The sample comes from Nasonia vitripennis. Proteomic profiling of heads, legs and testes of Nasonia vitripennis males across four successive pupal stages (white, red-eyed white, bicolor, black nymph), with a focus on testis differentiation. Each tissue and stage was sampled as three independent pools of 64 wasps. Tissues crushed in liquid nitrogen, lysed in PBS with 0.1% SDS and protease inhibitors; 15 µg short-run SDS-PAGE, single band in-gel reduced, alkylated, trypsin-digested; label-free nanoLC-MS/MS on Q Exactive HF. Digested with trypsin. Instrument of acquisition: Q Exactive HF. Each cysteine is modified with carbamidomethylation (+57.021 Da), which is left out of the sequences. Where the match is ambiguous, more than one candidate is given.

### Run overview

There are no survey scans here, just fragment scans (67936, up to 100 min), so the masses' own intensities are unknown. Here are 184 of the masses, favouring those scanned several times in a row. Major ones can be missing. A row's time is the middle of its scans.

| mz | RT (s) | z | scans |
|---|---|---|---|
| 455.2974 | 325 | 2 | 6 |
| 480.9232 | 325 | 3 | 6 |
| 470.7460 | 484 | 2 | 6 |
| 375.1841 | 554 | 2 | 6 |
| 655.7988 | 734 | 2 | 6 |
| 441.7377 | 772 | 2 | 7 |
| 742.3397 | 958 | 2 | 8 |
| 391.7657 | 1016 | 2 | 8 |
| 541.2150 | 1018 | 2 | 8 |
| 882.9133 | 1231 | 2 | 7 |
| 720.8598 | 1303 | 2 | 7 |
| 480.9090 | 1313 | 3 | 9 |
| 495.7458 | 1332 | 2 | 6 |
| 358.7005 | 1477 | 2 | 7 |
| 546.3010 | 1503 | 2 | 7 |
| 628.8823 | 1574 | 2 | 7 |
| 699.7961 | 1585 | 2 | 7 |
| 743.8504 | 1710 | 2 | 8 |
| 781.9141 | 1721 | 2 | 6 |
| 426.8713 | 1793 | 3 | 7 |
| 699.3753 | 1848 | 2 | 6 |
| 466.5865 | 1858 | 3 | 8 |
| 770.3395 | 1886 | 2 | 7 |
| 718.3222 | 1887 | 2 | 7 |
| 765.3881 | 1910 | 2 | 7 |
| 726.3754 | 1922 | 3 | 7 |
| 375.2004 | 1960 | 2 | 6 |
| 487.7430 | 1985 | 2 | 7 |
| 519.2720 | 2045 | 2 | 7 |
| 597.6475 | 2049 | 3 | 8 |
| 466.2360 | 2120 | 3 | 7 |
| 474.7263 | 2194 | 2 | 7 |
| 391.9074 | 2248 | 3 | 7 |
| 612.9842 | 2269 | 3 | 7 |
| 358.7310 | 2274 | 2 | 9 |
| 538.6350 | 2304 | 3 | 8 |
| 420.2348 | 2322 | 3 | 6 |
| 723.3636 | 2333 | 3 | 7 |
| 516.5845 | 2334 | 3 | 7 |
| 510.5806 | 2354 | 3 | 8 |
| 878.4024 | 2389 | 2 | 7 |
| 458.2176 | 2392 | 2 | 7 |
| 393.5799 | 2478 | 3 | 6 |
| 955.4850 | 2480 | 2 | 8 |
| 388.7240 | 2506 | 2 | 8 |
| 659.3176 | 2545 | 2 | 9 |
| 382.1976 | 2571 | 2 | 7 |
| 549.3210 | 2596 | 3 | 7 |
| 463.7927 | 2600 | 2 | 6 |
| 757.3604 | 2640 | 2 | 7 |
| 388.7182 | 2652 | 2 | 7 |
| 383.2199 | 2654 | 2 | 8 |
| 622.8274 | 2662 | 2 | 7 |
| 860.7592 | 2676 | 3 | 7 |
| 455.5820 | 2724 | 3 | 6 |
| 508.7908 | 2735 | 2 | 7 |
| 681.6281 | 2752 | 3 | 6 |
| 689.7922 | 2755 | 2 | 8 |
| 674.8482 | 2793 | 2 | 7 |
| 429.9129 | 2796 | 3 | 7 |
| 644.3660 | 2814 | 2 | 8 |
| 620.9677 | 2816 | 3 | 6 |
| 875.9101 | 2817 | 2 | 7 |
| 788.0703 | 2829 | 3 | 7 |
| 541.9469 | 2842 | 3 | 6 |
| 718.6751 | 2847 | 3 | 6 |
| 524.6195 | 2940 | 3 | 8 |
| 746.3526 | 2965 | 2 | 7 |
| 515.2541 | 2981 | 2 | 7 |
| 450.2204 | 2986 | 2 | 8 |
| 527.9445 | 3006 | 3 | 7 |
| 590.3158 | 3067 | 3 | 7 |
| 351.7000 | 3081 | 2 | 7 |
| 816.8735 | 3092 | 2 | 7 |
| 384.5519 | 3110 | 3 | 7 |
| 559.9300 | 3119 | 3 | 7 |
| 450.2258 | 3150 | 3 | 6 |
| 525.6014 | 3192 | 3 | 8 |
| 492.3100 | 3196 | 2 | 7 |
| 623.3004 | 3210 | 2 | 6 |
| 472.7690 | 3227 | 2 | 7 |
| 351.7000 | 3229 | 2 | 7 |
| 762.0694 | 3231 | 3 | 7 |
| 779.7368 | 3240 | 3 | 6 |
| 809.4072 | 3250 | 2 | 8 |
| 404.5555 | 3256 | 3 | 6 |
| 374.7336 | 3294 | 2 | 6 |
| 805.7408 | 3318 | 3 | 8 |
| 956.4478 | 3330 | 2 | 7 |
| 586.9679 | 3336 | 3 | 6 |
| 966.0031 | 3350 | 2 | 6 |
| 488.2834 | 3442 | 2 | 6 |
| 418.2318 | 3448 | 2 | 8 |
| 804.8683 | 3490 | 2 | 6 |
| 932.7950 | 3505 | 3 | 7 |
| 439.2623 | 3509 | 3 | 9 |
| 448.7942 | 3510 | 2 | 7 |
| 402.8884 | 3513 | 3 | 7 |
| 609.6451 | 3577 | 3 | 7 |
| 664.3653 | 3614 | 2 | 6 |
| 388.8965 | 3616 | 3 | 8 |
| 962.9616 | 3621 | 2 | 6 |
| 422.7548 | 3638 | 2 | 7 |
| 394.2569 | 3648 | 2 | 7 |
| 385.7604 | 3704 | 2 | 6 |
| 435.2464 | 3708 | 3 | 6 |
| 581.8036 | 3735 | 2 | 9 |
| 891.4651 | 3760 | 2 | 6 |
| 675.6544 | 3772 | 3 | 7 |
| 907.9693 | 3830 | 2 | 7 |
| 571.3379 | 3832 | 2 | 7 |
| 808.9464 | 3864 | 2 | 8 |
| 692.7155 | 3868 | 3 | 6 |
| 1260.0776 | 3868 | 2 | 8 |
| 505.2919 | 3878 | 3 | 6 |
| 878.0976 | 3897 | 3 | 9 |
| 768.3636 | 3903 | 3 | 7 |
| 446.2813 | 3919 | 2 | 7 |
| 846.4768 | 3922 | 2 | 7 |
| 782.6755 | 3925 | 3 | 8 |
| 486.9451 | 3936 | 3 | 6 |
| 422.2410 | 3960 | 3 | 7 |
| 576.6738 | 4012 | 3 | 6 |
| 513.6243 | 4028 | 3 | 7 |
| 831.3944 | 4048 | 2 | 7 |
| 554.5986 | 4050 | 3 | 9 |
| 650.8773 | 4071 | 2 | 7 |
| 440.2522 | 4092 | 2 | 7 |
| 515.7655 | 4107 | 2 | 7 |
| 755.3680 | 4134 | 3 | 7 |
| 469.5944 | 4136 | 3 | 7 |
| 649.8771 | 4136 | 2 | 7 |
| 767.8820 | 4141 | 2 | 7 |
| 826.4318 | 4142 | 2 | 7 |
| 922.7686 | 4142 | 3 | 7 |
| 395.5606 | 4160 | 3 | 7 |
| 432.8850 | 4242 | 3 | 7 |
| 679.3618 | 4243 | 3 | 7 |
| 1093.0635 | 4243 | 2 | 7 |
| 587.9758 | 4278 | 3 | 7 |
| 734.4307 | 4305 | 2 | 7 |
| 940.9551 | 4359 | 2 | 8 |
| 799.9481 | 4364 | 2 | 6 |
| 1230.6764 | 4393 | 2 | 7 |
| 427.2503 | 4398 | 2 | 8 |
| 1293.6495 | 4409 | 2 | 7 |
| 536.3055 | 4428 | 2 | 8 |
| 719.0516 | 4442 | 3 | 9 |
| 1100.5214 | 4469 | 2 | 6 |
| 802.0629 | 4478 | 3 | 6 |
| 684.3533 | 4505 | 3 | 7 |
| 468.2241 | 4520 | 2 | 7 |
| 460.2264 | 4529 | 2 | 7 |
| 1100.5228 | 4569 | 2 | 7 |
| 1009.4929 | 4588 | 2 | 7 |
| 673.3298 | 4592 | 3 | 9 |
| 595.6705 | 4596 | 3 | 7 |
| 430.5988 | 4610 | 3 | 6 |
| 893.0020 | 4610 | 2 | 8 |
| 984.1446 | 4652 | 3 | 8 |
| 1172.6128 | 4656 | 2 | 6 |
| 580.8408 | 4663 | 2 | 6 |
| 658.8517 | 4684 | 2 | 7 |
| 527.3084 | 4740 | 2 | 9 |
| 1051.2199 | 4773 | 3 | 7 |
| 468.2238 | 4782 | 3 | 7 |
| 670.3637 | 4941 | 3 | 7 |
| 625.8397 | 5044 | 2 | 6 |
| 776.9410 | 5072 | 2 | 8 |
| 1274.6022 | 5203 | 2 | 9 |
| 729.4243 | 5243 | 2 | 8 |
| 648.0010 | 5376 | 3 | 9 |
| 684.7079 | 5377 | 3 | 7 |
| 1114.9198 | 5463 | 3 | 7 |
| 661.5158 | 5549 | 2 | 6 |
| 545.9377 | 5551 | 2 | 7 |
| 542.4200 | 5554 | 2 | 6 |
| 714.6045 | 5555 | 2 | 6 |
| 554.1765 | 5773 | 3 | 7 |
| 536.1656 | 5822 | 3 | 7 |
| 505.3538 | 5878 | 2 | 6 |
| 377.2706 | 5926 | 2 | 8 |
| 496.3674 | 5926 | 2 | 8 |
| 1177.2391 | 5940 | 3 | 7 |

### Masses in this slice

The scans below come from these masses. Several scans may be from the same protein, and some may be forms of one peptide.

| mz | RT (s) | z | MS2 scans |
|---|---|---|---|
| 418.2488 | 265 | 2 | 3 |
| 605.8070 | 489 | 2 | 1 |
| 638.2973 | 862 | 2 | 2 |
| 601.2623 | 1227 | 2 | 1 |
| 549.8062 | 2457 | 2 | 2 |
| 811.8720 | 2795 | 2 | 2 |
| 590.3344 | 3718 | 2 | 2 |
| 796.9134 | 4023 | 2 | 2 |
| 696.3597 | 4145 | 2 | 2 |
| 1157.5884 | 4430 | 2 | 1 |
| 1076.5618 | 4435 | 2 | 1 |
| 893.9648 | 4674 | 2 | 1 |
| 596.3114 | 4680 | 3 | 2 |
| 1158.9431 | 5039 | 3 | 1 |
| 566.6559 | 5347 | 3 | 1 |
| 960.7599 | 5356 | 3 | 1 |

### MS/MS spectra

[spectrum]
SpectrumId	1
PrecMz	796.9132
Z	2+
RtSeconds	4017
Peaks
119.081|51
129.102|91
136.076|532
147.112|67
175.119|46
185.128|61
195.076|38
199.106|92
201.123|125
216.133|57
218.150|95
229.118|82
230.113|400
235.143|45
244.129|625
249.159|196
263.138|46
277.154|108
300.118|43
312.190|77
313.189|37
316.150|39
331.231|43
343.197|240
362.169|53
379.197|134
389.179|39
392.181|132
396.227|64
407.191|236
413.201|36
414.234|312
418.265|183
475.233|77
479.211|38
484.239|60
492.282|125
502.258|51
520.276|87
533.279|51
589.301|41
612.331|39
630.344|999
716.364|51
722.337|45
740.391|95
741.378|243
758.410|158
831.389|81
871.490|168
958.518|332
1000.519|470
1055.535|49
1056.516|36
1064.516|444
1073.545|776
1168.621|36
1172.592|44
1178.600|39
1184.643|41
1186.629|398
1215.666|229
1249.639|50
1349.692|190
Rank 1: SGVYLDSLQPDSLAK
Chance of being right: 0.99
From: Titin (A0A7M7QQV0)
Annotation: 147.112 is y1 | 218.150 is y2 | 331.231 is y3 | 418.265 is y4 | 630.344 is y6 | 758.410 is y7 | 871.490 is y8 | 958.518 is y9 | 1073.545 is y10 | 1186.629 is y11 | 1349.692 is y12 | 244.129 is b3 | 407.191 is b4 | 520.276 is b5 | 722.337 is b7 | 129.102 is y1-18 | 201.123 is y2-17 | 612.331 is y6-18 | 740.391 is y7-18 | 741.378 is y7-17 | 1055.535 is y10-18 | 1056.516 is y10-17 | 1168.621 is y11-18 | 716.364 is y13-17^2+ | 389.179 is b4-18 | 216.133 is a3 | 379.197 is a4 | 492.282 is a5 | 185.128 is int(LA) | 229.118 is int(LD) | 235.143 is int(VY-28) | 249.159 is int(YL-28) | 263.138 is int(VY) | 277.154 is int(YL) | 300.118 is int(PDS) | 316.150 is int(LDS) | 392.181 is int(YLD) | 413.201 is int(PDSL) | 479.211 is int(YLDS) | 484.239 is int(PDSLA) | 136.076 is immonium Y

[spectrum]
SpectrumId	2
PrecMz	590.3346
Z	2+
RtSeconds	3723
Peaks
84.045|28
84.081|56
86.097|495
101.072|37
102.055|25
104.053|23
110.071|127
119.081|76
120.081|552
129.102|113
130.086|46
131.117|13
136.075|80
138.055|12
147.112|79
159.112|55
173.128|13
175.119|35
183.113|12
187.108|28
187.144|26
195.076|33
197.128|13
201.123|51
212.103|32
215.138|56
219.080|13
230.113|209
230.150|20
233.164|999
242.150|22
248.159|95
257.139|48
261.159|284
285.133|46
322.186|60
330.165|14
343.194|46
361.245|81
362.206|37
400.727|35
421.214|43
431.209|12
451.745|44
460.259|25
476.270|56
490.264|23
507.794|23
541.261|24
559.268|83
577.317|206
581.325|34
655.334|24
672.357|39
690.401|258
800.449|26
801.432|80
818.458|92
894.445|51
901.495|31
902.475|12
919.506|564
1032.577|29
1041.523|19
Rank 1: FITQITDITK
Chance of being right: 0.99
From: Titin (A0A7M7QQV0)
Annotation: 147.112 is y1 | 248.159 is y2 | 361.245 is y3 | 476.270 is y4 | 577.317 is y5 | 690.401 is y6 | 818.458 is y7 | 919.506 is y8 | 460.259 is y8^2+ | 261.159 is b2 | 362.206 is b3 | 490.264 is b4 | 129.102 is y1-18 | 130.086 is y1-17 | 230.150 is y2-18 | 800.449 is y7-18 | 801.432 is y7-17 | 400.727 is y7-18^2+ | 901.495 is y8-18 | 902.475 is y8-17 | 451.745 is y8-17^2+ | 507.794 is y9-18^2+ | 233.164 is a2 | 581.325 is parent-18^2+ | 187.144 is int(IT-28) | 197.128 is int(IT-18) | 212.103 is int(TQ-18) | 215.138 is int(IT) | 230.113 is int(TQ) | 242.150 is int(QI) | 330.165 is int(ITD) | 343.194 is int(ITQ) | 431.209 is int(TDIT) | 84.045 is immonium Q-17 | 84.081 is immonium K-17 | 86.097 is immonium L/I | 101.072 is immonium Q | 120.081 is immonium F

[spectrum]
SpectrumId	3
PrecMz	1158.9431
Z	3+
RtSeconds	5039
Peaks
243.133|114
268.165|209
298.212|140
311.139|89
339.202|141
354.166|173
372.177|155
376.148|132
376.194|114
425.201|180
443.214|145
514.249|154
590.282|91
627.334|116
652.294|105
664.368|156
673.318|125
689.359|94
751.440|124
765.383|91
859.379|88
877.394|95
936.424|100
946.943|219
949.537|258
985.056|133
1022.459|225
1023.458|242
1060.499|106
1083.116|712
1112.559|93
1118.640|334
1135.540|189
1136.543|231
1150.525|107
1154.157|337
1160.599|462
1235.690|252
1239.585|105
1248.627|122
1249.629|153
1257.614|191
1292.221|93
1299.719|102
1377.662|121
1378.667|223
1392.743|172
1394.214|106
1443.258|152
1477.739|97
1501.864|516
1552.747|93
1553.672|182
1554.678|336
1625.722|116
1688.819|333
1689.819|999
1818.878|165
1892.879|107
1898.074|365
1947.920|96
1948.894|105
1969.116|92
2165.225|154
Rank 1: ELEAFTGEQYAAPVAPVAEPPKFITQITDITK
Chance of being right: 0.90
From: Titin (A0A7M7QQV0)
Annotation: 1501.864 is y13 | 751.440 is y13^2+ | 1898.074 is y17 | 949.537 is y17^2+ | 1969.116 is y18 | 985.056 is y18^2+ | 2165.225 is y20 | 1083.116 is y20^2+ | 1118.640 is y21^2+ | 1154.157 is y22^2+ | 1235.690 is y23^2+ | 1299.719 is y24^2+ | 1392.743 is y26^2+ | 1443.258 is y27^2+ | 243.133 is b2 | 372.177 is b3 | 443.214 is b4 | 590.282 is b5 | 877.394 is b8 | 354.166 is b3-18 | 425.201 is b4-18 | 673.318 is b6-18 | 859.379 is b8-18 | 268.165 is int(APV) | 339.202 is int(AAPV)
Likely interfering peptide: LIAAEEPDVEILSMDEALGSGR (2+, m/z 1158.08): 298.212 is b3 | 376.194 is y4 | 627.334 is b6 | 689.359 is y7 | 1022.459 is y10 | 1135.540 is y11 | 1248.627 is y12 | 1377.662 is y13 | 1688.819 is y16

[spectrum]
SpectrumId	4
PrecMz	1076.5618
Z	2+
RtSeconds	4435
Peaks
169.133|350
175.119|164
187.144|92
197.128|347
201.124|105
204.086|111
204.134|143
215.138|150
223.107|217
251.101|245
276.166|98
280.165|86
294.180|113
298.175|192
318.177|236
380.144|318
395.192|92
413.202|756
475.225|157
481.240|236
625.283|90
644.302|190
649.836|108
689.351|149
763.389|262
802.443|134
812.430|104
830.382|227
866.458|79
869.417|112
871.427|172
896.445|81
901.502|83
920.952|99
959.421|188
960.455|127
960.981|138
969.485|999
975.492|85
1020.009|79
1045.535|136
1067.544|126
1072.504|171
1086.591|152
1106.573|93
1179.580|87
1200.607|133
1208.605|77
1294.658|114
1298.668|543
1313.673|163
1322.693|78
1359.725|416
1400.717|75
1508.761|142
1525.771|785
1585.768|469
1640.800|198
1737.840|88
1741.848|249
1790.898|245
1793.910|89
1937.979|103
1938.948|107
Rank 1: LTPVTDPDLKIEWYYNGK
Chance of being right: 0.90
From: Titin (A0A7M7QQV0)
Annotation: 204.134 is y2 | 318.177 is y3 | 481.240 is y4 | 644.302 is y5 | 830.382 is y6 | 959.421 is y7 | 1072.504 is y8 | 1200.607 is y9 | 1313.673 is y10 | 1525.771 is y12 | 763.389 is y12^2+ | 1640.800 is y13 | 1741.848 is y14 | 871.427 is y14^2+ | 920.952 is y15^2+ | 1937.979 is y16 | 969.485 is y16^2+ | 1020.009 is y17^2+ | 215.138 is b2 | 1508.761 is y12-17 | 960.981 is y16-17^2+ | 197.128 is b2-18 | 294.180 is b3-18 | 187.144 is a2 | 1067.544 is parent-18^2+ | 201.124 is int(VT) | 280.165 is int(TPV-18) | 298.175 is int(TPV) | 413.202 is int(PVTD) | 625.283 is int(PVTDPD)

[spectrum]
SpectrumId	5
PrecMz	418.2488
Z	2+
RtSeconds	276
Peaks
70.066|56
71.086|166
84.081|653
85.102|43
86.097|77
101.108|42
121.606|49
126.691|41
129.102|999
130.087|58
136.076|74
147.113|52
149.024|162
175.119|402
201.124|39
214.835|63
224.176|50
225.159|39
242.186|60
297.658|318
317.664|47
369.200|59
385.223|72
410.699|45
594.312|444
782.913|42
Rank 1: KLPQGHR
Chance of being right: 0.80
From: Titin (A0A7M7QQV0), if the peptide is right
Annotation: 175.119 is y1 | 369.200 is y3 | 594.312 is y5 | 297.658 is y5^2+ | 242.186 is b2 | 224.176 is b2-18 | 225.159 is b2-17 | 101.108 is a1 | 70.066 is immonium P | 84.081 is immonium K-17 | 86.097 is immonium L/I

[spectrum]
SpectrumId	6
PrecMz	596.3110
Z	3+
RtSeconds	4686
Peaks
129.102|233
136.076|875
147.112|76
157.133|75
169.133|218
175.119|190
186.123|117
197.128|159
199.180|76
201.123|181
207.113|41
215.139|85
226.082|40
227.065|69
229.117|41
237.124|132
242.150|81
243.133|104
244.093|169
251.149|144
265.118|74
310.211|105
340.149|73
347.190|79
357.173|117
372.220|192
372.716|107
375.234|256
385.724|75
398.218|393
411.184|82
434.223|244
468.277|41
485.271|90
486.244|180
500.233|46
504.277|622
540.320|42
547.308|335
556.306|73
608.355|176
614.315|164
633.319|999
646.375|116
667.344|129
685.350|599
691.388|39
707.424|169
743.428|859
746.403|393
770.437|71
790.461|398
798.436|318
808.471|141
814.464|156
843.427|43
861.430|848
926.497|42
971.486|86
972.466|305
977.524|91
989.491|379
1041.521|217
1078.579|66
Rank 1: GKEGLEAIQDLEESLR
Chance of being right: 0.99
From: Titin (A0A7M7QQV0)
Annotation: 175.119 is y1 | 375.234 is y3 | 504.277 is y4 | 633.319 is y5 | 746.403 is y6 | 861.430 is y7 | 989.491 is y8 | 186.123 is b2 | 485.271 is b5 | 614.315 is b6 | 685.350 is b7 | 798.436 is b8 | 926.497 is b9 | 1041.521 is b10 | 843.427 is y7-18 | 971.486 is y8-18 | 972.466 is y8-17 | 486.244 is y8-18^2+ | 667.344 is b7-18 | 770.437 is a8 | 201.123 is int(SL) | 215.139 is int(LE-28) | 229.117 is int(DL) | 242.150 is int(IQ) | 243.133 is int(LE) | 244.093 is int(QD) | 357.173 is int(IQD)
Likely interfering peptide: IHFPLVTYAPVISAEK (3+, m/z 595.67): 147.112 is y1 | 251.149 is b2 | 347.190 is y3 | 398.218 is b3 | 434.223 is y4 | 547.308 is y5 | 608.355 is b5 | 646.375 is y6 | 707.424 is b6 | 743.428 is y7 | 808.471 is b7 | 814.464 is y8 | 977.524 is y9 | 1078.579 is y10

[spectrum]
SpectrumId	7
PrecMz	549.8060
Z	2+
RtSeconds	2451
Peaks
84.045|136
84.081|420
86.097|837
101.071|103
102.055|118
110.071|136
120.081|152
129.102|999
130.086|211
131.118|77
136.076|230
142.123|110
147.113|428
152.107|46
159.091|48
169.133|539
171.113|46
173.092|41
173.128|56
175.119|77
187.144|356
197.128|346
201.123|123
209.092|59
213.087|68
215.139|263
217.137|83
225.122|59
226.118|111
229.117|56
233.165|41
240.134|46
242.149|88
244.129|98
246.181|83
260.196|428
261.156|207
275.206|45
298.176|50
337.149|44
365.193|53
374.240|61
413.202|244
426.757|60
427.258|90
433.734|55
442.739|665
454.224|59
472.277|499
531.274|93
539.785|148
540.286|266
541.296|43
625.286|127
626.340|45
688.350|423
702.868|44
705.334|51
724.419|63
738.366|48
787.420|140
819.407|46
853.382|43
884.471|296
Compared with scan 4, this peptide measures about 1053.51 Da lighter. Recurring here: scan 4's b2. Shifted by that mass, divided by the ion's charge: scan 4's y14 to 688.350 (y6 here), y16 to 884.471 (y8 here), y16^2+ to 442.739 (y8^2+ here).
Rank 1: LTPVTDPDLK
Chance of being right: 0.99
From: Titin (A0A7M7QQV0)
Annotation: 147.113 is y1 | 260.196 is y2 | 472.277 is y4 | 688.350 is y6 | 787.420 is y7 | 884.471 is y8 | 442.739 is y8^2+ | 215.139 is b2 | 129.102 is y1-18 | 130.086 is y1-17 | 433.734 is y8-18^2+ | 197.128 is b2-18 | 187.144 is a2 | 541.296 is parent-17^2+ | 173.128 is int(VT-28) | 201.123 is int(VT) | 213.087 is int(DP) | 229.117 is int(DL) | 298.176 is int(TPV) | 413.202 is int(PVTD) | 625.286 is int(PVTDPD) | 84.081 is immonium K-17 | 86.097 is immonium L/I

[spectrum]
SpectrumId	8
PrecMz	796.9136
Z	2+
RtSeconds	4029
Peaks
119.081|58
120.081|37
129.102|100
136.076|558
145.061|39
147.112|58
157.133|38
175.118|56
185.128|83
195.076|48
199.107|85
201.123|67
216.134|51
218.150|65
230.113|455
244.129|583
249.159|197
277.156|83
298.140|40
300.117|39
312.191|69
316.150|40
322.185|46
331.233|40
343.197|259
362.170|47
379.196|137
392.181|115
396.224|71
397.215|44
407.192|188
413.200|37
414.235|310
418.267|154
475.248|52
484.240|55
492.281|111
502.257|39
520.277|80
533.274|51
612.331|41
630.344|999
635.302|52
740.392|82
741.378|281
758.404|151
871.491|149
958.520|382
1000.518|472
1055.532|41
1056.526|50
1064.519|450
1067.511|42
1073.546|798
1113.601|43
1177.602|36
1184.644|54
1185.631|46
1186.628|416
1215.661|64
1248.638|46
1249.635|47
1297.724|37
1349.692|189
The same precursor as scan 1 and at about the same time. Recurring here: scan 1's y4, y6, y7, y8, y9, y10, y11 and y12.
Rank 1: SGVYLDSLQPDSLAK
Chance of being right: 0.99
From: Titin (A0A7M7QQV0)
Annotation: 147.112 is y1 | 218.150 is y2 | 331.233 is y3 | 418.267 is y4 | 630.344 is y6 | 758.404 is y7 | 871.491 is y8 | 958.520 is y9 | 1073.546 is y10 | 1186.628 is y11 | 1349.692 is y12 | 145.061 is b2 | 244.129 is b3 | 407.192 is b4 | 520.277 is b5 | 635.302 is b6 | 129.102 is y1-18 | 201.123 is y2-17 | 612.331 is y6-18 | 740.392 is y7-18 | 741.378 is y7-17 | 1055.532 is y10-18 | 1056.526 is y10-17 | 216.134 is a3 | 379.196 is a4 | 492.281 is a5 | 157.133 is int(LA-28) | 185.128 is int(LA) | 249.159 is int(YL-28) | 277.156 is int(YL) | 298.140 is int(LDS-18) | 300.117 is int(PDS) | 316.150 is int(LDS) | 392.181 is int(YLD) | 413.200 is int(PDSL) | 484.240 is int(PDSLA) | 136.076 is immonium Y
Likely interfering peptide: TQIAIPAQGM(+15.99)IEFR (2+, m/z 795.92): 175.118 is y1 | 230.113 is b2 | 322.185 is y2 | 343.197 is b3 | 414.235 is b4 | 1064.519 is y9 | 1177.602 is y10 | 1248.638 is y11

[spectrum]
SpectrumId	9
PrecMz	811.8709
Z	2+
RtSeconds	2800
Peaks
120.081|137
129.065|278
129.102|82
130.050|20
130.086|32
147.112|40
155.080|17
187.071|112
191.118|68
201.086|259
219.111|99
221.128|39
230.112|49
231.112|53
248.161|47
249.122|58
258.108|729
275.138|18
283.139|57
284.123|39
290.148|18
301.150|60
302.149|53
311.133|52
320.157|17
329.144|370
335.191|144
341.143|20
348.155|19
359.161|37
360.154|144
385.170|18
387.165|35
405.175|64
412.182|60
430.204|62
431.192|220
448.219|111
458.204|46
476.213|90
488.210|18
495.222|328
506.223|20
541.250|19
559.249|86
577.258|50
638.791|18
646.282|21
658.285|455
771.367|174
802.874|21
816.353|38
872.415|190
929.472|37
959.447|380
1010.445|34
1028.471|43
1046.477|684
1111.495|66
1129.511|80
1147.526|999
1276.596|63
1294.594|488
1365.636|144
Rank 1: AGEAFTSSTIYCSTK
Chance of being right: 0.99
From: Titin (A0A7M7QQV0)
Annotation: 147.112 is y1 | 248.161 is y2 | 335.191 is y3 | 495.222 is y4 | 658.285 is y5 | 771.367 is y6 | 872.415 is y7 | 959.447 is y8 | 1046.477 is y9 | 1147.526 is y10 | 1294.594 is y11 | 1365.636 is y12 | 129.065 is b2 | 258.108 is b3 | 329.144 is b4 | 476.213 is b5 | 577.258 is b6 | 129.102 is y1-18 | 130.086 is y1-17 | 1028.471 is y9-18 | 1129.511 is y10-18 | 638.791 is y11-18^2+ | 311.133 is b4-18 | 458.204 is b5-18 | 559.249 is b6-18 | 646.282 is b7-18 | 230.112 is a3 | 301.150 is a4 | 448.219 is a5 | 187.071 is int(GE) | 191.118 is int(AF-28) | 201.086 is int(EA) | 219.111 is int(AF) | 221.128 is int(FT-28) | 231.112 is int(FT-18) | 249.122 is int(FT) | 302.149 is int(AFT-18) | 320.157 is int(AFT) | 348.155 is int(EAF) | 405.175 is int(GEAF) | 120.081 is immonium F

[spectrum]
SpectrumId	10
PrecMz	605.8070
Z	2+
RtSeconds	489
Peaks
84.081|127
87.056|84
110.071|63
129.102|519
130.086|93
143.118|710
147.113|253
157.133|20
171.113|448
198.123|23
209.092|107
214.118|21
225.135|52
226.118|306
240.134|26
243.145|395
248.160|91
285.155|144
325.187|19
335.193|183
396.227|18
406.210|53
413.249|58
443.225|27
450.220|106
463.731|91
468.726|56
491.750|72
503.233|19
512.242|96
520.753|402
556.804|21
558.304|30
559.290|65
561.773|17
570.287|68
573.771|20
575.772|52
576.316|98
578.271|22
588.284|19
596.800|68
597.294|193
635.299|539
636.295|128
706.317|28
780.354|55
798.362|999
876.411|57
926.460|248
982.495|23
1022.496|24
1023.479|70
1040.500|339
Rank 1: AVNKYGQDSTK
Chance of being right: 0.99
From: Titin (A0A7M7QQV0)
Annotation: 147.113 is y1 | 248.160 is y2 | 335.193 is y3 | 450.220 is y4 | 635.299 is y6 | 798.362 is y7 | 926.460 is y8 | 463.731 is y8^2+ | 1040.500 is y9 | 520.753 is y9^2+ | 570.287 is y10^2+ | 171.113 is b2 | 285.155 is b3 | 413.249 is b4 | 576.316 is b5 | 129.102 is y1-18 | 130.086 is y1-17 | 780.354 is y7-18 | 1022.496 is y9-18 | 1023.479 is y9-17 | 512.242 is y9-17^2+ | 561.773 is y10-17^2+ | 396.227 is b4-17 | 558.304 is b5-18 | 559.290 is b5-17 | 143.118 is a2 | 596.800 is parent-18^2+ | 597.294 is parent-17^2+ | 214.118 is int(VN) | 243.145 is int(NK) | 406.210 is int(NKY) | 84.081 is immonium K-17 | 87.056 is immonium N

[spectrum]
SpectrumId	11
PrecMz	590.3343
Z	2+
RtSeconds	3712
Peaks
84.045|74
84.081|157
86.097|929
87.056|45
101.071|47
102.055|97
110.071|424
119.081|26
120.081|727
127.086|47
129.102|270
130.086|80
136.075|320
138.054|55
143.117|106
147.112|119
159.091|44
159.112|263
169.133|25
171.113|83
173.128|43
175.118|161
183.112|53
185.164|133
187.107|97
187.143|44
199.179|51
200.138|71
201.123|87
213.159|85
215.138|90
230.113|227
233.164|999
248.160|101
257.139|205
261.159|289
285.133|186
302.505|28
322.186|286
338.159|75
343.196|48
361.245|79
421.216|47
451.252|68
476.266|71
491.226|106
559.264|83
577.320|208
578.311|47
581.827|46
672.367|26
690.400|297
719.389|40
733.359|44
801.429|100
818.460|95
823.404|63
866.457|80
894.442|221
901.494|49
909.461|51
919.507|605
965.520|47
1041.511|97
The same precursor as scan 2 and at about the same time. Shared peaks include scan 2's y1, y2, y3, y4, y5, y6, y7 and y8.
Rank 1: FITQITDITK
Chance of being right: 0.99
From: Titin (A0A7M7QQV0)
Annotation: 147.112 is y1 | 248.160 is y2 | 361.245 is y3 | 476.266 is y4 | 577.320 is y5 | 690.400 is y6 | 818.460 is y7 | 919.507 is y8 | 261.159 is b2 | 129.102 is y1-18 | 130.086 is y1-17 | 901.494 is y8-18 | 451.252 is y8-18^2+ | 233.164 is a2 | 187.143 is int(IT-28) | 215.138 is int(IT) | 230.113 is int(TQ) | 343.196 is int(ITQ) | 84.045 is immonium Q-17 | 84.081 is immonium K-17 | 86.097 is immonium L/I | 101.071 is immonium Q | 120.081 is immonium F

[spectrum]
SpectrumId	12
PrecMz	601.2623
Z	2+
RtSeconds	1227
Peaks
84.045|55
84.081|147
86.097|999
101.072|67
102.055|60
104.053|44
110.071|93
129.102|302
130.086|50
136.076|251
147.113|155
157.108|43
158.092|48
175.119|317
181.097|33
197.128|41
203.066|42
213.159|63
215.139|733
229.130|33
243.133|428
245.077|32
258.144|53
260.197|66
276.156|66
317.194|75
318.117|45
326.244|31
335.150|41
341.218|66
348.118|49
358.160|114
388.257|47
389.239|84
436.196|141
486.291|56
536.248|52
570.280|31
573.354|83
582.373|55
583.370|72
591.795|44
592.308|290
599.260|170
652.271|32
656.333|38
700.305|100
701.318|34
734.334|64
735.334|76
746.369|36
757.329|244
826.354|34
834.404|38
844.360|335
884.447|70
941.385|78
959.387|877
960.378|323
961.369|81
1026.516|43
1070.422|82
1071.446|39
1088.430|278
Rank 1: IEDSGTYTCR
Chance of being right: 0.99
From: Titin (A0A7M7QQV0)
Annotation: 175.119 is y1 | 335.150 is y2 | 436.196 is y3 | 599.260 is y4 | 700.305 is y5 | 757.329 is y6 | 844.360 is y7 | 959.387 is y8 | 1088.430 is y9 | 243.133 is b2 | 358.160 is b3 | 157.108 is y1-18 | 158.092 is y1-17 | 826.354 is y7-18 | 941.385 is y8-18 | 1070.422 is y9-18 | 215.139 is a2 | 203.066 is int(DS) | 245.077 is int(ED) | 84.045 is immonium E-18 | 86.097 is immonium L/I | 102.055 is immonium E | 136.076 is immonium Y
Likely interfering peptide: RLQEEVEAAR (2+, m/z 600.82): 317.194 is y3 | 656.333 is b5 | 884.447 is b7 | 1026.516 is b9

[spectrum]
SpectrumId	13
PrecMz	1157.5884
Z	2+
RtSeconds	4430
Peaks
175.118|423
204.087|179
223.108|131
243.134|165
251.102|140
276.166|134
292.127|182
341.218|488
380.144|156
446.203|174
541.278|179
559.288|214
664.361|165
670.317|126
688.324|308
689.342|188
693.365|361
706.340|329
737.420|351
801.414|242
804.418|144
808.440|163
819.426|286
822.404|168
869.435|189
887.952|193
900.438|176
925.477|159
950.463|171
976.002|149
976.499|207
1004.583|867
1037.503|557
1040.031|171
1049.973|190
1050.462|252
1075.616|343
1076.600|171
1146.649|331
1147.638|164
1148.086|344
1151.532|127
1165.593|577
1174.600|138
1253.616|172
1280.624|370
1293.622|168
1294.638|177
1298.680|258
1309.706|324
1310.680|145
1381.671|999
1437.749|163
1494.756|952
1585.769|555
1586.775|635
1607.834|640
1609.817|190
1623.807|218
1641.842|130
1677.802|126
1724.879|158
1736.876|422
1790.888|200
Rank 1: SFGATLEIITDKSQEGSQFVR via the M+1 peak
Chance of being right: 0.90
From: Eukaryotic peptide chain release factor subunit 1 (100118208, A0A7M7H6Y0)
Annotation: 175.118 is y1 | 693.365 is y6 | 822.404 is y7 | 950.463 is y8 | 1037.503 is y9 | 1165.593 is y10 | 1280.624 is y11 | 1381.671 is y12 | 1494.756 is y13 | 1607.834 is y14 | 804.418 is y14^2+ | 1736.876 is y15 | 925.477 is y16^2+ | 976.002 is y17^2+ | 1040.031 is y19^2+ | 292.127 is b3 | 706.340 is b7 | 819.426 is b8 | 1677.802 is b16 | 446.203 is b5-18 | 559.288 is b6-18 | 688.324 is b7-18 | 801.414 is b8-18 | 1148.086 is parent-18^2+ | 243.134 is int(LE) | 976.499 is y17^2+ isotope

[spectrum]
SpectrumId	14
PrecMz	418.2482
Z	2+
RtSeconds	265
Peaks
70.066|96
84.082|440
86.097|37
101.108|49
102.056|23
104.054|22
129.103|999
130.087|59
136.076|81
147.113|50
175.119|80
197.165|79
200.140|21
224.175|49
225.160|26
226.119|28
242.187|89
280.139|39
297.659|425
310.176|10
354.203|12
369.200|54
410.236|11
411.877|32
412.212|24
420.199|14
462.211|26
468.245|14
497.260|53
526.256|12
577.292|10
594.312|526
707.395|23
Rank 1: KLPQGHR
Chance of being right: 0.99
From: Titin (A0A7M7QQV0)
Annotation: 175.119 is y1 | 369.200 is y3 | 497.260 is y4 | 594.312 is y5 | 297.659 is y5^2+ | 707.395 is y6 | 354.203 is y6^2+ | 242.187 is b2 | 224.175 is b2-18 | 225.160 is b2-17 | 101.108 is a1 | 226.119 is int(PQ) | 420.199 is int(PQGH) | 70.066 is immonium P | 84.082 is immonium K-17 | 86.097 is immonium L/I

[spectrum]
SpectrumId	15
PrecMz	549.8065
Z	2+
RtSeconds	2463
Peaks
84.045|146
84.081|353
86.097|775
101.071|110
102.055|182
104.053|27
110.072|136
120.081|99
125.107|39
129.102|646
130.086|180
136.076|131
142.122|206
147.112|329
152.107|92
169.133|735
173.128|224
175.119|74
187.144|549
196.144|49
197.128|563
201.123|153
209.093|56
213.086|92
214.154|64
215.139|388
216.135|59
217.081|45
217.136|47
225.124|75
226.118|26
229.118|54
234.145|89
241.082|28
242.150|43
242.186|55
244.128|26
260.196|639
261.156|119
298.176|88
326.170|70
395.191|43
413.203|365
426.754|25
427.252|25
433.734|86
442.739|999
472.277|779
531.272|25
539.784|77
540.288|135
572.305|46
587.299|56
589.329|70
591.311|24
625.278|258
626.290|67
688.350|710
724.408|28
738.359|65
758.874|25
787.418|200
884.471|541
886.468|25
The same precursor as scan 7 and at about the same time. Recurring here: that scan's b2, y1, y2, y4, y6, y7, y8 and y8^2+.
Rank 1: LTPVTDPDLK
Chance of being right: 0.99
From: Titin (A0A7M7QQV0)
Annotation: 147.112 is y1 | 260.196 is y2 | 472.277 is y4 | 587.299 is y5 | 688.350 is y6 | 787.418 is y7 | 884.471 is y8 | 442.739 is y8^2+ | 215.139 is b2 | 129.102 is y1-18 | 130.086 is y1-17 | 242.186 is y2-18 | 433.734 is y8-18^2+ | 197.128 is b2-18 | 187.144 is a2 | 173.128 is int(VT-28) | 201.123 is int(VT) | 213.086 is int(DP) | 217.081 is int(TD) | 229.118 is int(DL) | 298.176 is int(TPV) | 326.170 is int(PDL) | 413.203 is int(PVTD) | 625.278 is int(PVTDPD) | 84.081 is immonium K-17 | 86.097 is immonium L/I

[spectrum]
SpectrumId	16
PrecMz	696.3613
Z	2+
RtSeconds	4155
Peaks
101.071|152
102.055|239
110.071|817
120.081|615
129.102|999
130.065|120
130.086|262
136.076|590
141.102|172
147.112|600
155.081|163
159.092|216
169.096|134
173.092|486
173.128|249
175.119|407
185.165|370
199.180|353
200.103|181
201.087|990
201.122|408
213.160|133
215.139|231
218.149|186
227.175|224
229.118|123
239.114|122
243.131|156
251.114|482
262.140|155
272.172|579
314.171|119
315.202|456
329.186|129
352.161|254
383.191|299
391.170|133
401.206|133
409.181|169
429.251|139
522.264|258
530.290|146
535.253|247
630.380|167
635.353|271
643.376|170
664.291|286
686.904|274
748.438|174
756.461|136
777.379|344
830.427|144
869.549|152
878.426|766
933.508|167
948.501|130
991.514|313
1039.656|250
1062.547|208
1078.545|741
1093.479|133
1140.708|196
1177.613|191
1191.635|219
Rank 1: AEISLTLECIDK
Chance of being right: 0.99
From: Titin (A0A7M7QQV0)
Annotation: 147.112 is y1 | 262.140 is y2 | 535.253 is y4 | 664.291 is y5 | 777.379 is y6 | 878.426 is y7 | 991.514 is y8 | 1078.545 is y9 | 1191.635 is y10 | 201.087 is b2 | 314.171 is b3 | 401.206 is b4 | 129.102 is y1-18 | 130.086 is y1-17 | 383.191 is b4-18 | 173.092 is a2 | 102.055 is immonium E

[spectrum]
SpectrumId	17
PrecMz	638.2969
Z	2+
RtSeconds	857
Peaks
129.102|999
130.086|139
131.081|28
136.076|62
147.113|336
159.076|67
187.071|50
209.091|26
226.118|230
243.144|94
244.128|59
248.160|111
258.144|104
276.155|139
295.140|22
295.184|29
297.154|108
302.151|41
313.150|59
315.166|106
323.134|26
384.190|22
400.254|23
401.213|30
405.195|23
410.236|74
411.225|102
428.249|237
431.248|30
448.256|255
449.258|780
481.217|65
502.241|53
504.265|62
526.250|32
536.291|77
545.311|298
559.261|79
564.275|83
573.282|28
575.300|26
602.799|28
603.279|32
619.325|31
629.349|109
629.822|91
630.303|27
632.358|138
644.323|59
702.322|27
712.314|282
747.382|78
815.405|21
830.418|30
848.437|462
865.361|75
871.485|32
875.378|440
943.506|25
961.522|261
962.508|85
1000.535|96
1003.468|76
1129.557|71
Rank 1: ASNKYGEDYTK
Chance of being right: 0.99
From: Titin (A0A7M7QQV0)
Annotation: 147.113 is y1 | 248.160 is y2 | 411.225 is y3 | 526.250 is y4 | 712.314 is y6 | 875.378 is y7 | 1003.468 is y8 | 502.241 is y8^2+ | 559.261 is y9^2+ | 159.076 is b2 | 401.213 is b4 | 564.275 is b5 | 865.361 is b8 | 129.102 is y1-18 | 130.086 is y1-17 | 384.190 is b4-17 | 302.151 is b6-18^2+ | 131.081 is a2 | 136.076 is immonium Y
Likely interfering peptide: ADKITDKVEEK (2+, m/z 638.34): 187.071 is b2 | 276.155 is y2 | 315.166 is b3 | 405.195 is y3 | 428.249 is b4 | 504.265 is y4 | 632.358 is y5 | 644.323 is b6 | 747.382 is y6 | 848.437 is y7 | 871.485 is b8 | 961.522 is y8 | 1000.535 is b9

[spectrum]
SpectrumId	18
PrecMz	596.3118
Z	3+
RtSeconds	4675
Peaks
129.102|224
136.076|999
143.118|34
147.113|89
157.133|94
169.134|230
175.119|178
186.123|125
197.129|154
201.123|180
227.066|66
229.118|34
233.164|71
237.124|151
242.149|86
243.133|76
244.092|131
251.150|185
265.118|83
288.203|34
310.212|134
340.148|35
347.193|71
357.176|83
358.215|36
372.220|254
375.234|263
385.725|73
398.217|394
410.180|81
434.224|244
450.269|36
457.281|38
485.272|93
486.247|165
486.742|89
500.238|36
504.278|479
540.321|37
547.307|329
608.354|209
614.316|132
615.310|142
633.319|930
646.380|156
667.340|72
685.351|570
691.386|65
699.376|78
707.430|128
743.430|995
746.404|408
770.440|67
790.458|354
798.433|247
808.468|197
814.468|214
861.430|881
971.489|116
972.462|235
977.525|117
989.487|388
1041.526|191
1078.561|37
Same precursor as scan 6 and at about the same time. Recurring here: scan 6's b10, y1, y3, y4, y5, y6, y7 and y8.
Rank 1: GKEGLEAIQDLEESLR
Chance of being right: 0.99
From: Titin (A0A7M7QQV0)
Annotation: 175.119 is y1 | 288.203 is y2 | 375.234 is y3 | 504.278 is y4 | 633.319 is y5 | 746.404 is y6 | 861.430 is y7 | 989.487 is y8 | 186.123 is b2 | 485.272 is b5 | 614.316 is b6 | 685.351 is b7 | 798.433 is b8 | 1041.526 is b10 | 615.310 is y5-18 | 972.462 is y8-17 | 486.247 is y8-18^2+ | 667.340 is b7-18 | 770.440 is a8 | 201.123 is int(SL) | 229.118 is int(DL) | 242.149 is int(IQ) | 243.133 is int(LE) | 244.092 is int(QD) | 357.176 is int(IQD)
Likely interfering peptide: IHFPLVTYAPVISAEK (3+, m/z 595.67): 147.113 is y1 | 251.150 is b2 | 347.193 is y3 | 398.217 is b3 | 434.224 is y4 | 547.307 is y5 | 608.354 is b5 | 646.380 is y6 | 743.430 is y7 | 808.468 is b7 | 814.468 is y8 | 977.525 is y9

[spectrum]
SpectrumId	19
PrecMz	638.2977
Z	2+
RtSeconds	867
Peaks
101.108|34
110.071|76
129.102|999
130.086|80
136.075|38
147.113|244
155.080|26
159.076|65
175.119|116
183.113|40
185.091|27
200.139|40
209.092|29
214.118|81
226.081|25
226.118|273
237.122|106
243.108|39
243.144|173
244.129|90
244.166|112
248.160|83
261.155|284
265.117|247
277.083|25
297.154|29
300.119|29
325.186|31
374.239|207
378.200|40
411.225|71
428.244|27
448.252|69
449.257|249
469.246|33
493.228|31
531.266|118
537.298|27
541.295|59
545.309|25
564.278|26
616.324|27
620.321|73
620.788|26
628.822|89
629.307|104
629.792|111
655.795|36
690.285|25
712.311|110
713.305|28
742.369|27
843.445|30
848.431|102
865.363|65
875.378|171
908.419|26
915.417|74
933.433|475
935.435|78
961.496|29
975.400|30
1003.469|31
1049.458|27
The same precursor as scan 17 and at about the same time. The peaks in common include scan 17's b5, b8, y1, y2, y3, y6, y7 and y8.
Rank 1: ASNKYGEDYTK
Chance of being right: 0.99
From: Titin (A0A7M7QQV0)
Annotation: 147.113 is y1 | 248.160 is y2 | 411.225 is y3 | 712.311 is y6 | 875.378 is y7 | 1003.469 is y8 | 159.076 is b2 | 564.278 is b5 | 865.363 is b8 | 129.102 is y1-18 | 130.086 is y1-17 | 493.228 is y8-18^2+ | 101.108 is immonium K | 136.075 is immonium Y

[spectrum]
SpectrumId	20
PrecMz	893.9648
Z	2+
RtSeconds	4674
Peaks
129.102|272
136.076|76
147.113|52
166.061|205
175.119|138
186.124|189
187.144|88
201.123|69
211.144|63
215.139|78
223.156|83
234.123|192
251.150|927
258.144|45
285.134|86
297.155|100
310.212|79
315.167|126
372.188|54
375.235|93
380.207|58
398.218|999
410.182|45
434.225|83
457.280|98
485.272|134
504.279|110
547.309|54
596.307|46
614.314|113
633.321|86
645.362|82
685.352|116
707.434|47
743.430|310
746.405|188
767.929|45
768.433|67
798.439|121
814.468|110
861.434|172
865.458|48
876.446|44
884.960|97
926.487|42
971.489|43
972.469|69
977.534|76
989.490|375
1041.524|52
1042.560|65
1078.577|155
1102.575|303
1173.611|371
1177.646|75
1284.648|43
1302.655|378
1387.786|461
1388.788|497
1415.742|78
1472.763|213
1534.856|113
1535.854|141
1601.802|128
The same neutral mass as scan 18, in a different charge state and at about the same time. Shared peaks include scan 18's b10, y1, y3, y4, y5, y6, y7 and y8.
Rank 1: GKEGLEAIQDLEESLR
Chance of being right: 0.99
From: Titin (A0A7M7QQV0)
Annotation: 175.119 is y1 | 375.235 is y3 | 504.279 is y4 | 633.321 is y5 | 746.405 is y6 | 861.434 is y7 | 989.490 is y8 | 1102.575 is y9 | 1173.611 is y10 | 1302.655 is y11 | 1415.742 is y12 | 1472.763 is y13 | 1601.802 is y14 | 865.458 is y15^2+ | 186.124 is b2 | 315.167 is b3 | 372.188 is b4 | 485.272 is b5 | 614.314 is b6 | 685.352 is b7 | 798.439 is b8 | 926.487 is b9 | 1041.524 is b10 | 971.489 is y8-18 | 972.469 is y8-17 | 1284.648 is y11-18 | 297.155 is b3-18 | 596.307 is b6-18 | 457.280 is a5 | 884.960 is parent-18^2+ | 201.123 is int(SL) | 258.144 is int(KE)
Likely interfering peptide: IHFPLVTYAPVISAEK (2+, m/z 893.00): 147.113 is y1 | 251.150 is b2 | 398.218 is b3 | 434.225 is y4 | 547.309 is y5 | 743.430 is y7 | 814.468 is y8 | 977.534 is y9 | 1078.577 is y10 | 1177.646 is y11 | 1387.786 is y13 | 1534.856 is y14

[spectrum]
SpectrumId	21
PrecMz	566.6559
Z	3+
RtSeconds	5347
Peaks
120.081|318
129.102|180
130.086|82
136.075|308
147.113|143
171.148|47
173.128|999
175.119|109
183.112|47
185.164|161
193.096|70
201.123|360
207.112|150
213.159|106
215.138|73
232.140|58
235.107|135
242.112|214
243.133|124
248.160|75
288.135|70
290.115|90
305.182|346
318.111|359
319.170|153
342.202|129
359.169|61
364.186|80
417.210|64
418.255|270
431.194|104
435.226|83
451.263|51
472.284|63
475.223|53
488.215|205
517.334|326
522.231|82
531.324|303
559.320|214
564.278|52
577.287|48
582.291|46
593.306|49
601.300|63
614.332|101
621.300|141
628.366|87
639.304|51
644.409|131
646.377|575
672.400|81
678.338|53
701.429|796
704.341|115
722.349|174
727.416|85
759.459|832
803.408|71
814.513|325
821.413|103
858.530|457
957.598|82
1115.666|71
Rank 1: TVYAFGTVVLEVLGTK via the M+1 peak
Chance of being right: 0.99
From: Titin (A0A7M7QQV0)
Annotation: 147.113 is y1 | 248.160 is y2 | 305.182 is y3 | 517.334 is y5 | 646.377 is y6 | 759.459 is y7 | 858.530 is y8 | 957.598 is y9 | 1115.666 is y11 | 201.123 is b2 | 364.186 is b3 | 435.226 is b4 | 582.291 is b5 | 129.102 is y1-18 | 130.086 is y1-17 | 628.366 is y6-18 | 183.112 is b2-18 | 417.210 is b4-18 | 564.278 is b5-18 | 621.300 is b6-18 | 722.349 is b7-18 | 821.413 is b8-18 | 173.128 is a2 | 185.164 is int(VL-28) | 207.112 is int(YA-28) | 213.159 is int(VL) | 215.138 is int(LE-28) | 235.107 is int(YA) | 243.133 is int(LE) | 342.202 is int(VLE) | 120.081 is immonium F | 136.075 is immonium Y

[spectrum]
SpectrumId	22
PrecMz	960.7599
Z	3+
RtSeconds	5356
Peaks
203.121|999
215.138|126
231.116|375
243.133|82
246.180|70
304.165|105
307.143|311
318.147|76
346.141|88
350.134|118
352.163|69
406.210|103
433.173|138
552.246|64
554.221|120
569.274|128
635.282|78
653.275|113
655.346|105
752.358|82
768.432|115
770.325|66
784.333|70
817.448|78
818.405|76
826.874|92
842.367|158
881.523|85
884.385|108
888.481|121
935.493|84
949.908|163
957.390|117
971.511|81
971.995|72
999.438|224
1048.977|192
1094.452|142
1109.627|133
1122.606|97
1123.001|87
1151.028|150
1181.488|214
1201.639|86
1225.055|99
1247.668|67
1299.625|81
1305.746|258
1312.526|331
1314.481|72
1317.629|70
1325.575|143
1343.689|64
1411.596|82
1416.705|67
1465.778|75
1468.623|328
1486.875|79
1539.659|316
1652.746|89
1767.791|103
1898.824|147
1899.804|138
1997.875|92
Rank 1: MVSDFGFVVMDIAGVMSHDSGEYVCK
Chance of being right: 0.99
From: Titin (A0A7M7QQV0)
Annotation: 307.143 is y2 | 406.210 is y3 | 569.274 is y4 | 842.367 is y7 | 957.390 is y8 | 1094.452 is y9 | 1181.488 is y10 | 1312.526 is y11 | 1411.596 is y12 | 1468.623 is y13 | 1539.659 is y14 | 770.325 is y14^2+ | 1652.746 is y15 | 826.874 is y15^2+ | 1767.791 is y16 | 884.385 is y16^2+ | 1898.824 is y17 | 949.908 is y17^2+ | 1997.875 is y18 | 999.438 is y18^2+ | 1048.977 is y19^2+ | 1151.028 is y21^2+ | 1325.575 is y24^2+ | 231.116 is b2 | 318.147 is b3 | 433.173 is b4 | 784.333 is b7 | 552.246 is y4-17 | 203.121 is a2 | 304.165 is int(GFV) | 346.141 is int(VMD) | 350.134 is int(SDF) | 352.163 is int(FGF)

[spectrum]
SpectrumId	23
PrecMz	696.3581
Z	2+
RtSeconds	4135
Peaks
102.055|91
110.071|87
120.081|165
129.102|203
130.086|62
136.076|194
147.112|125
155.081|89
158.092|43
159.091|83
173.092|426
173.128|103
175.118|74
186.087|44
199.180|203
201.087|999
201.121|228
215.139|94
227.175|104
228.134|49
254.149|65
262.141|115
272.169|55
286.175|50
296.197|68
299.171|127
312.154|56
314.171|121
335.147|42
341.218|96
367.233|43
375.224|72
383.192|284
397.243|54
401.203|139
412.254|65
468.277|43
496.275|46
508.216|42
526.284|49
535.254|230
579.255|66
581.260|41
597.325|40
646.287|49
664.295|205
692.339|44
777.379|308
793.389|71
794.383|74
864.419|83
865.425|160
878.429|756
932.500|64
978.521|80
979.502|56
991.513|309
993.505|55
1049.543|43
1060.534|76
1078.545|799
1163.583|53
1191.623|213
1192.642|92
The same precursor as scan 16 and at about the same time. The peaks in common include that scan's y2, y4, y5, y6, y7, y8, y9 and y10.
Rank 1: AEISLTLECIDK
Chance of being right: 0.99
From: Titin (A0A7M7QQV0)
Annotation: 147.112 is y1 | 262.141 is y2 | 375.224 is y3 | 535.254 is y4 | 664.295 is y5 | 777.379 is y6 | 878.429 is y7 | 991.513 is y8 | 1078.545 is y9 | 1191.623 is y10 | 201.087 is b2 | 314.171 is b3 | 401.203 is b4 | 129.102 is y1-18 | 130.086 is y1-17 | 646.287 is y5-18 | 1060.534 is y9-18 | 383.192 is b4-18 | 496.275 is b5-18 | 597.325 is b6-18 | 173.092 is a2 | 286.175 is a3 | 215.139 is int(LT) | 102.055 is immonium E
Likely interfering peptide: LLNALATLACNSK (2+, m/z 694.88): 227.175 is b2 | 341.218 is b3 | 412.254 is b4 | 508.216 is y4 | 579.255 is y5 | 692.339 is y6 | 793.389 is y7 | 864.419 is y8

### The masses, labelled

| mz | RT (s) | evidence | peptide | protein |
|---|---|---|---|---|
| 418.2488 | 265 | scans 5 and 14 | KLPQGHR | Titin (A0A7M7QQV0) |
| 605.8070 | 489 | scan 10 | AVNKYGQDSTK | Titin (A0A7M7QQV0) |
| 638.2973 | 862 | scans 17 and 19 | ASNKYGEDYTK | Titin (A0A7M7QQV0) |
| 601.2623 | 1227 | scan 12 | IEDSGTYTCR | Titin (A0A7M7QQV0) |
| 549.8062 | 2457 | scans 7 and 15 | LTPVTDPDLK | Titin (A0A7M7QQV0) |
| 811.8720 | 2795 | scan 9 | AGEAFTSSTIYCSTK | Titin (A0A7M7QQV0) |
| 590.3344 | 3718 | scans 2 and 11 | FITQITDITK | Titin (A0A7M7QQV0) |
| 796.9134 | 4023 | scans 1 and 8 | SGVYLDSLQPDSLAK | Titin (A0A7M7QQV0) |
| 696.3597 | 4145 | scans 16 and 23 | AEISLTLECIDK | Titin (A0A7M7QQV0) |
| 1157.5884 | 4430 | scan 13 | SFGATLEIITDKSQEGSQFVR via the M+1 peak | Eukaryotic peptide chain release factor subunit 1 (A0A7M7H6Y0) |
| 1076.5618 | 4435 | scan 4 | LTPVTDPDLKIEWYYNGK | Titin (A0A7M7QQV0) |
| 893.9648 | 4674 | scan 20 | GKEGLEAIQDLEESLR | Titin (A0A7M7QQV0) |
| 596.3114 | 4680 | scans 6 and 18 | GKEGLEAIQDLEESLR | Titin (A0A7M7QQV0) |
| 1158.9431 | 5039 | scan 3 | ELEAFTGEQYAAPVAPVAEPPKFITQITDITK | Titin (A0A7M7QQV0) |
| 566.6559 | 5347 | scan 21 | TVYAFGTVVLEVLGTK via the M+1 peak | Titin (A0A7M7QQV0) |
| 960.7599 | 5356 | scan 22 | MVSDFGFVVMDIAGVMSHDSGEYVCK | Titin (A0A7M7QQV0) |

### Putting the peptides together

- Scans 1, 2, 3, 4, 6, 7, 8, 9, 10, 11, 12, 14, 15, 16, 17, 18, 19, 20, 21, 22 and 23: 14 peptides of Titin (A0A7M7QQV0). These scans cover residues 2965-2979, 2991-3006, 3072-3097, 3105-3116, 3173-3209, 3218-3232, 3235-3266, 3279-3303 and 3332-3342 of its 20151 residues. Scan 5 may belong here too.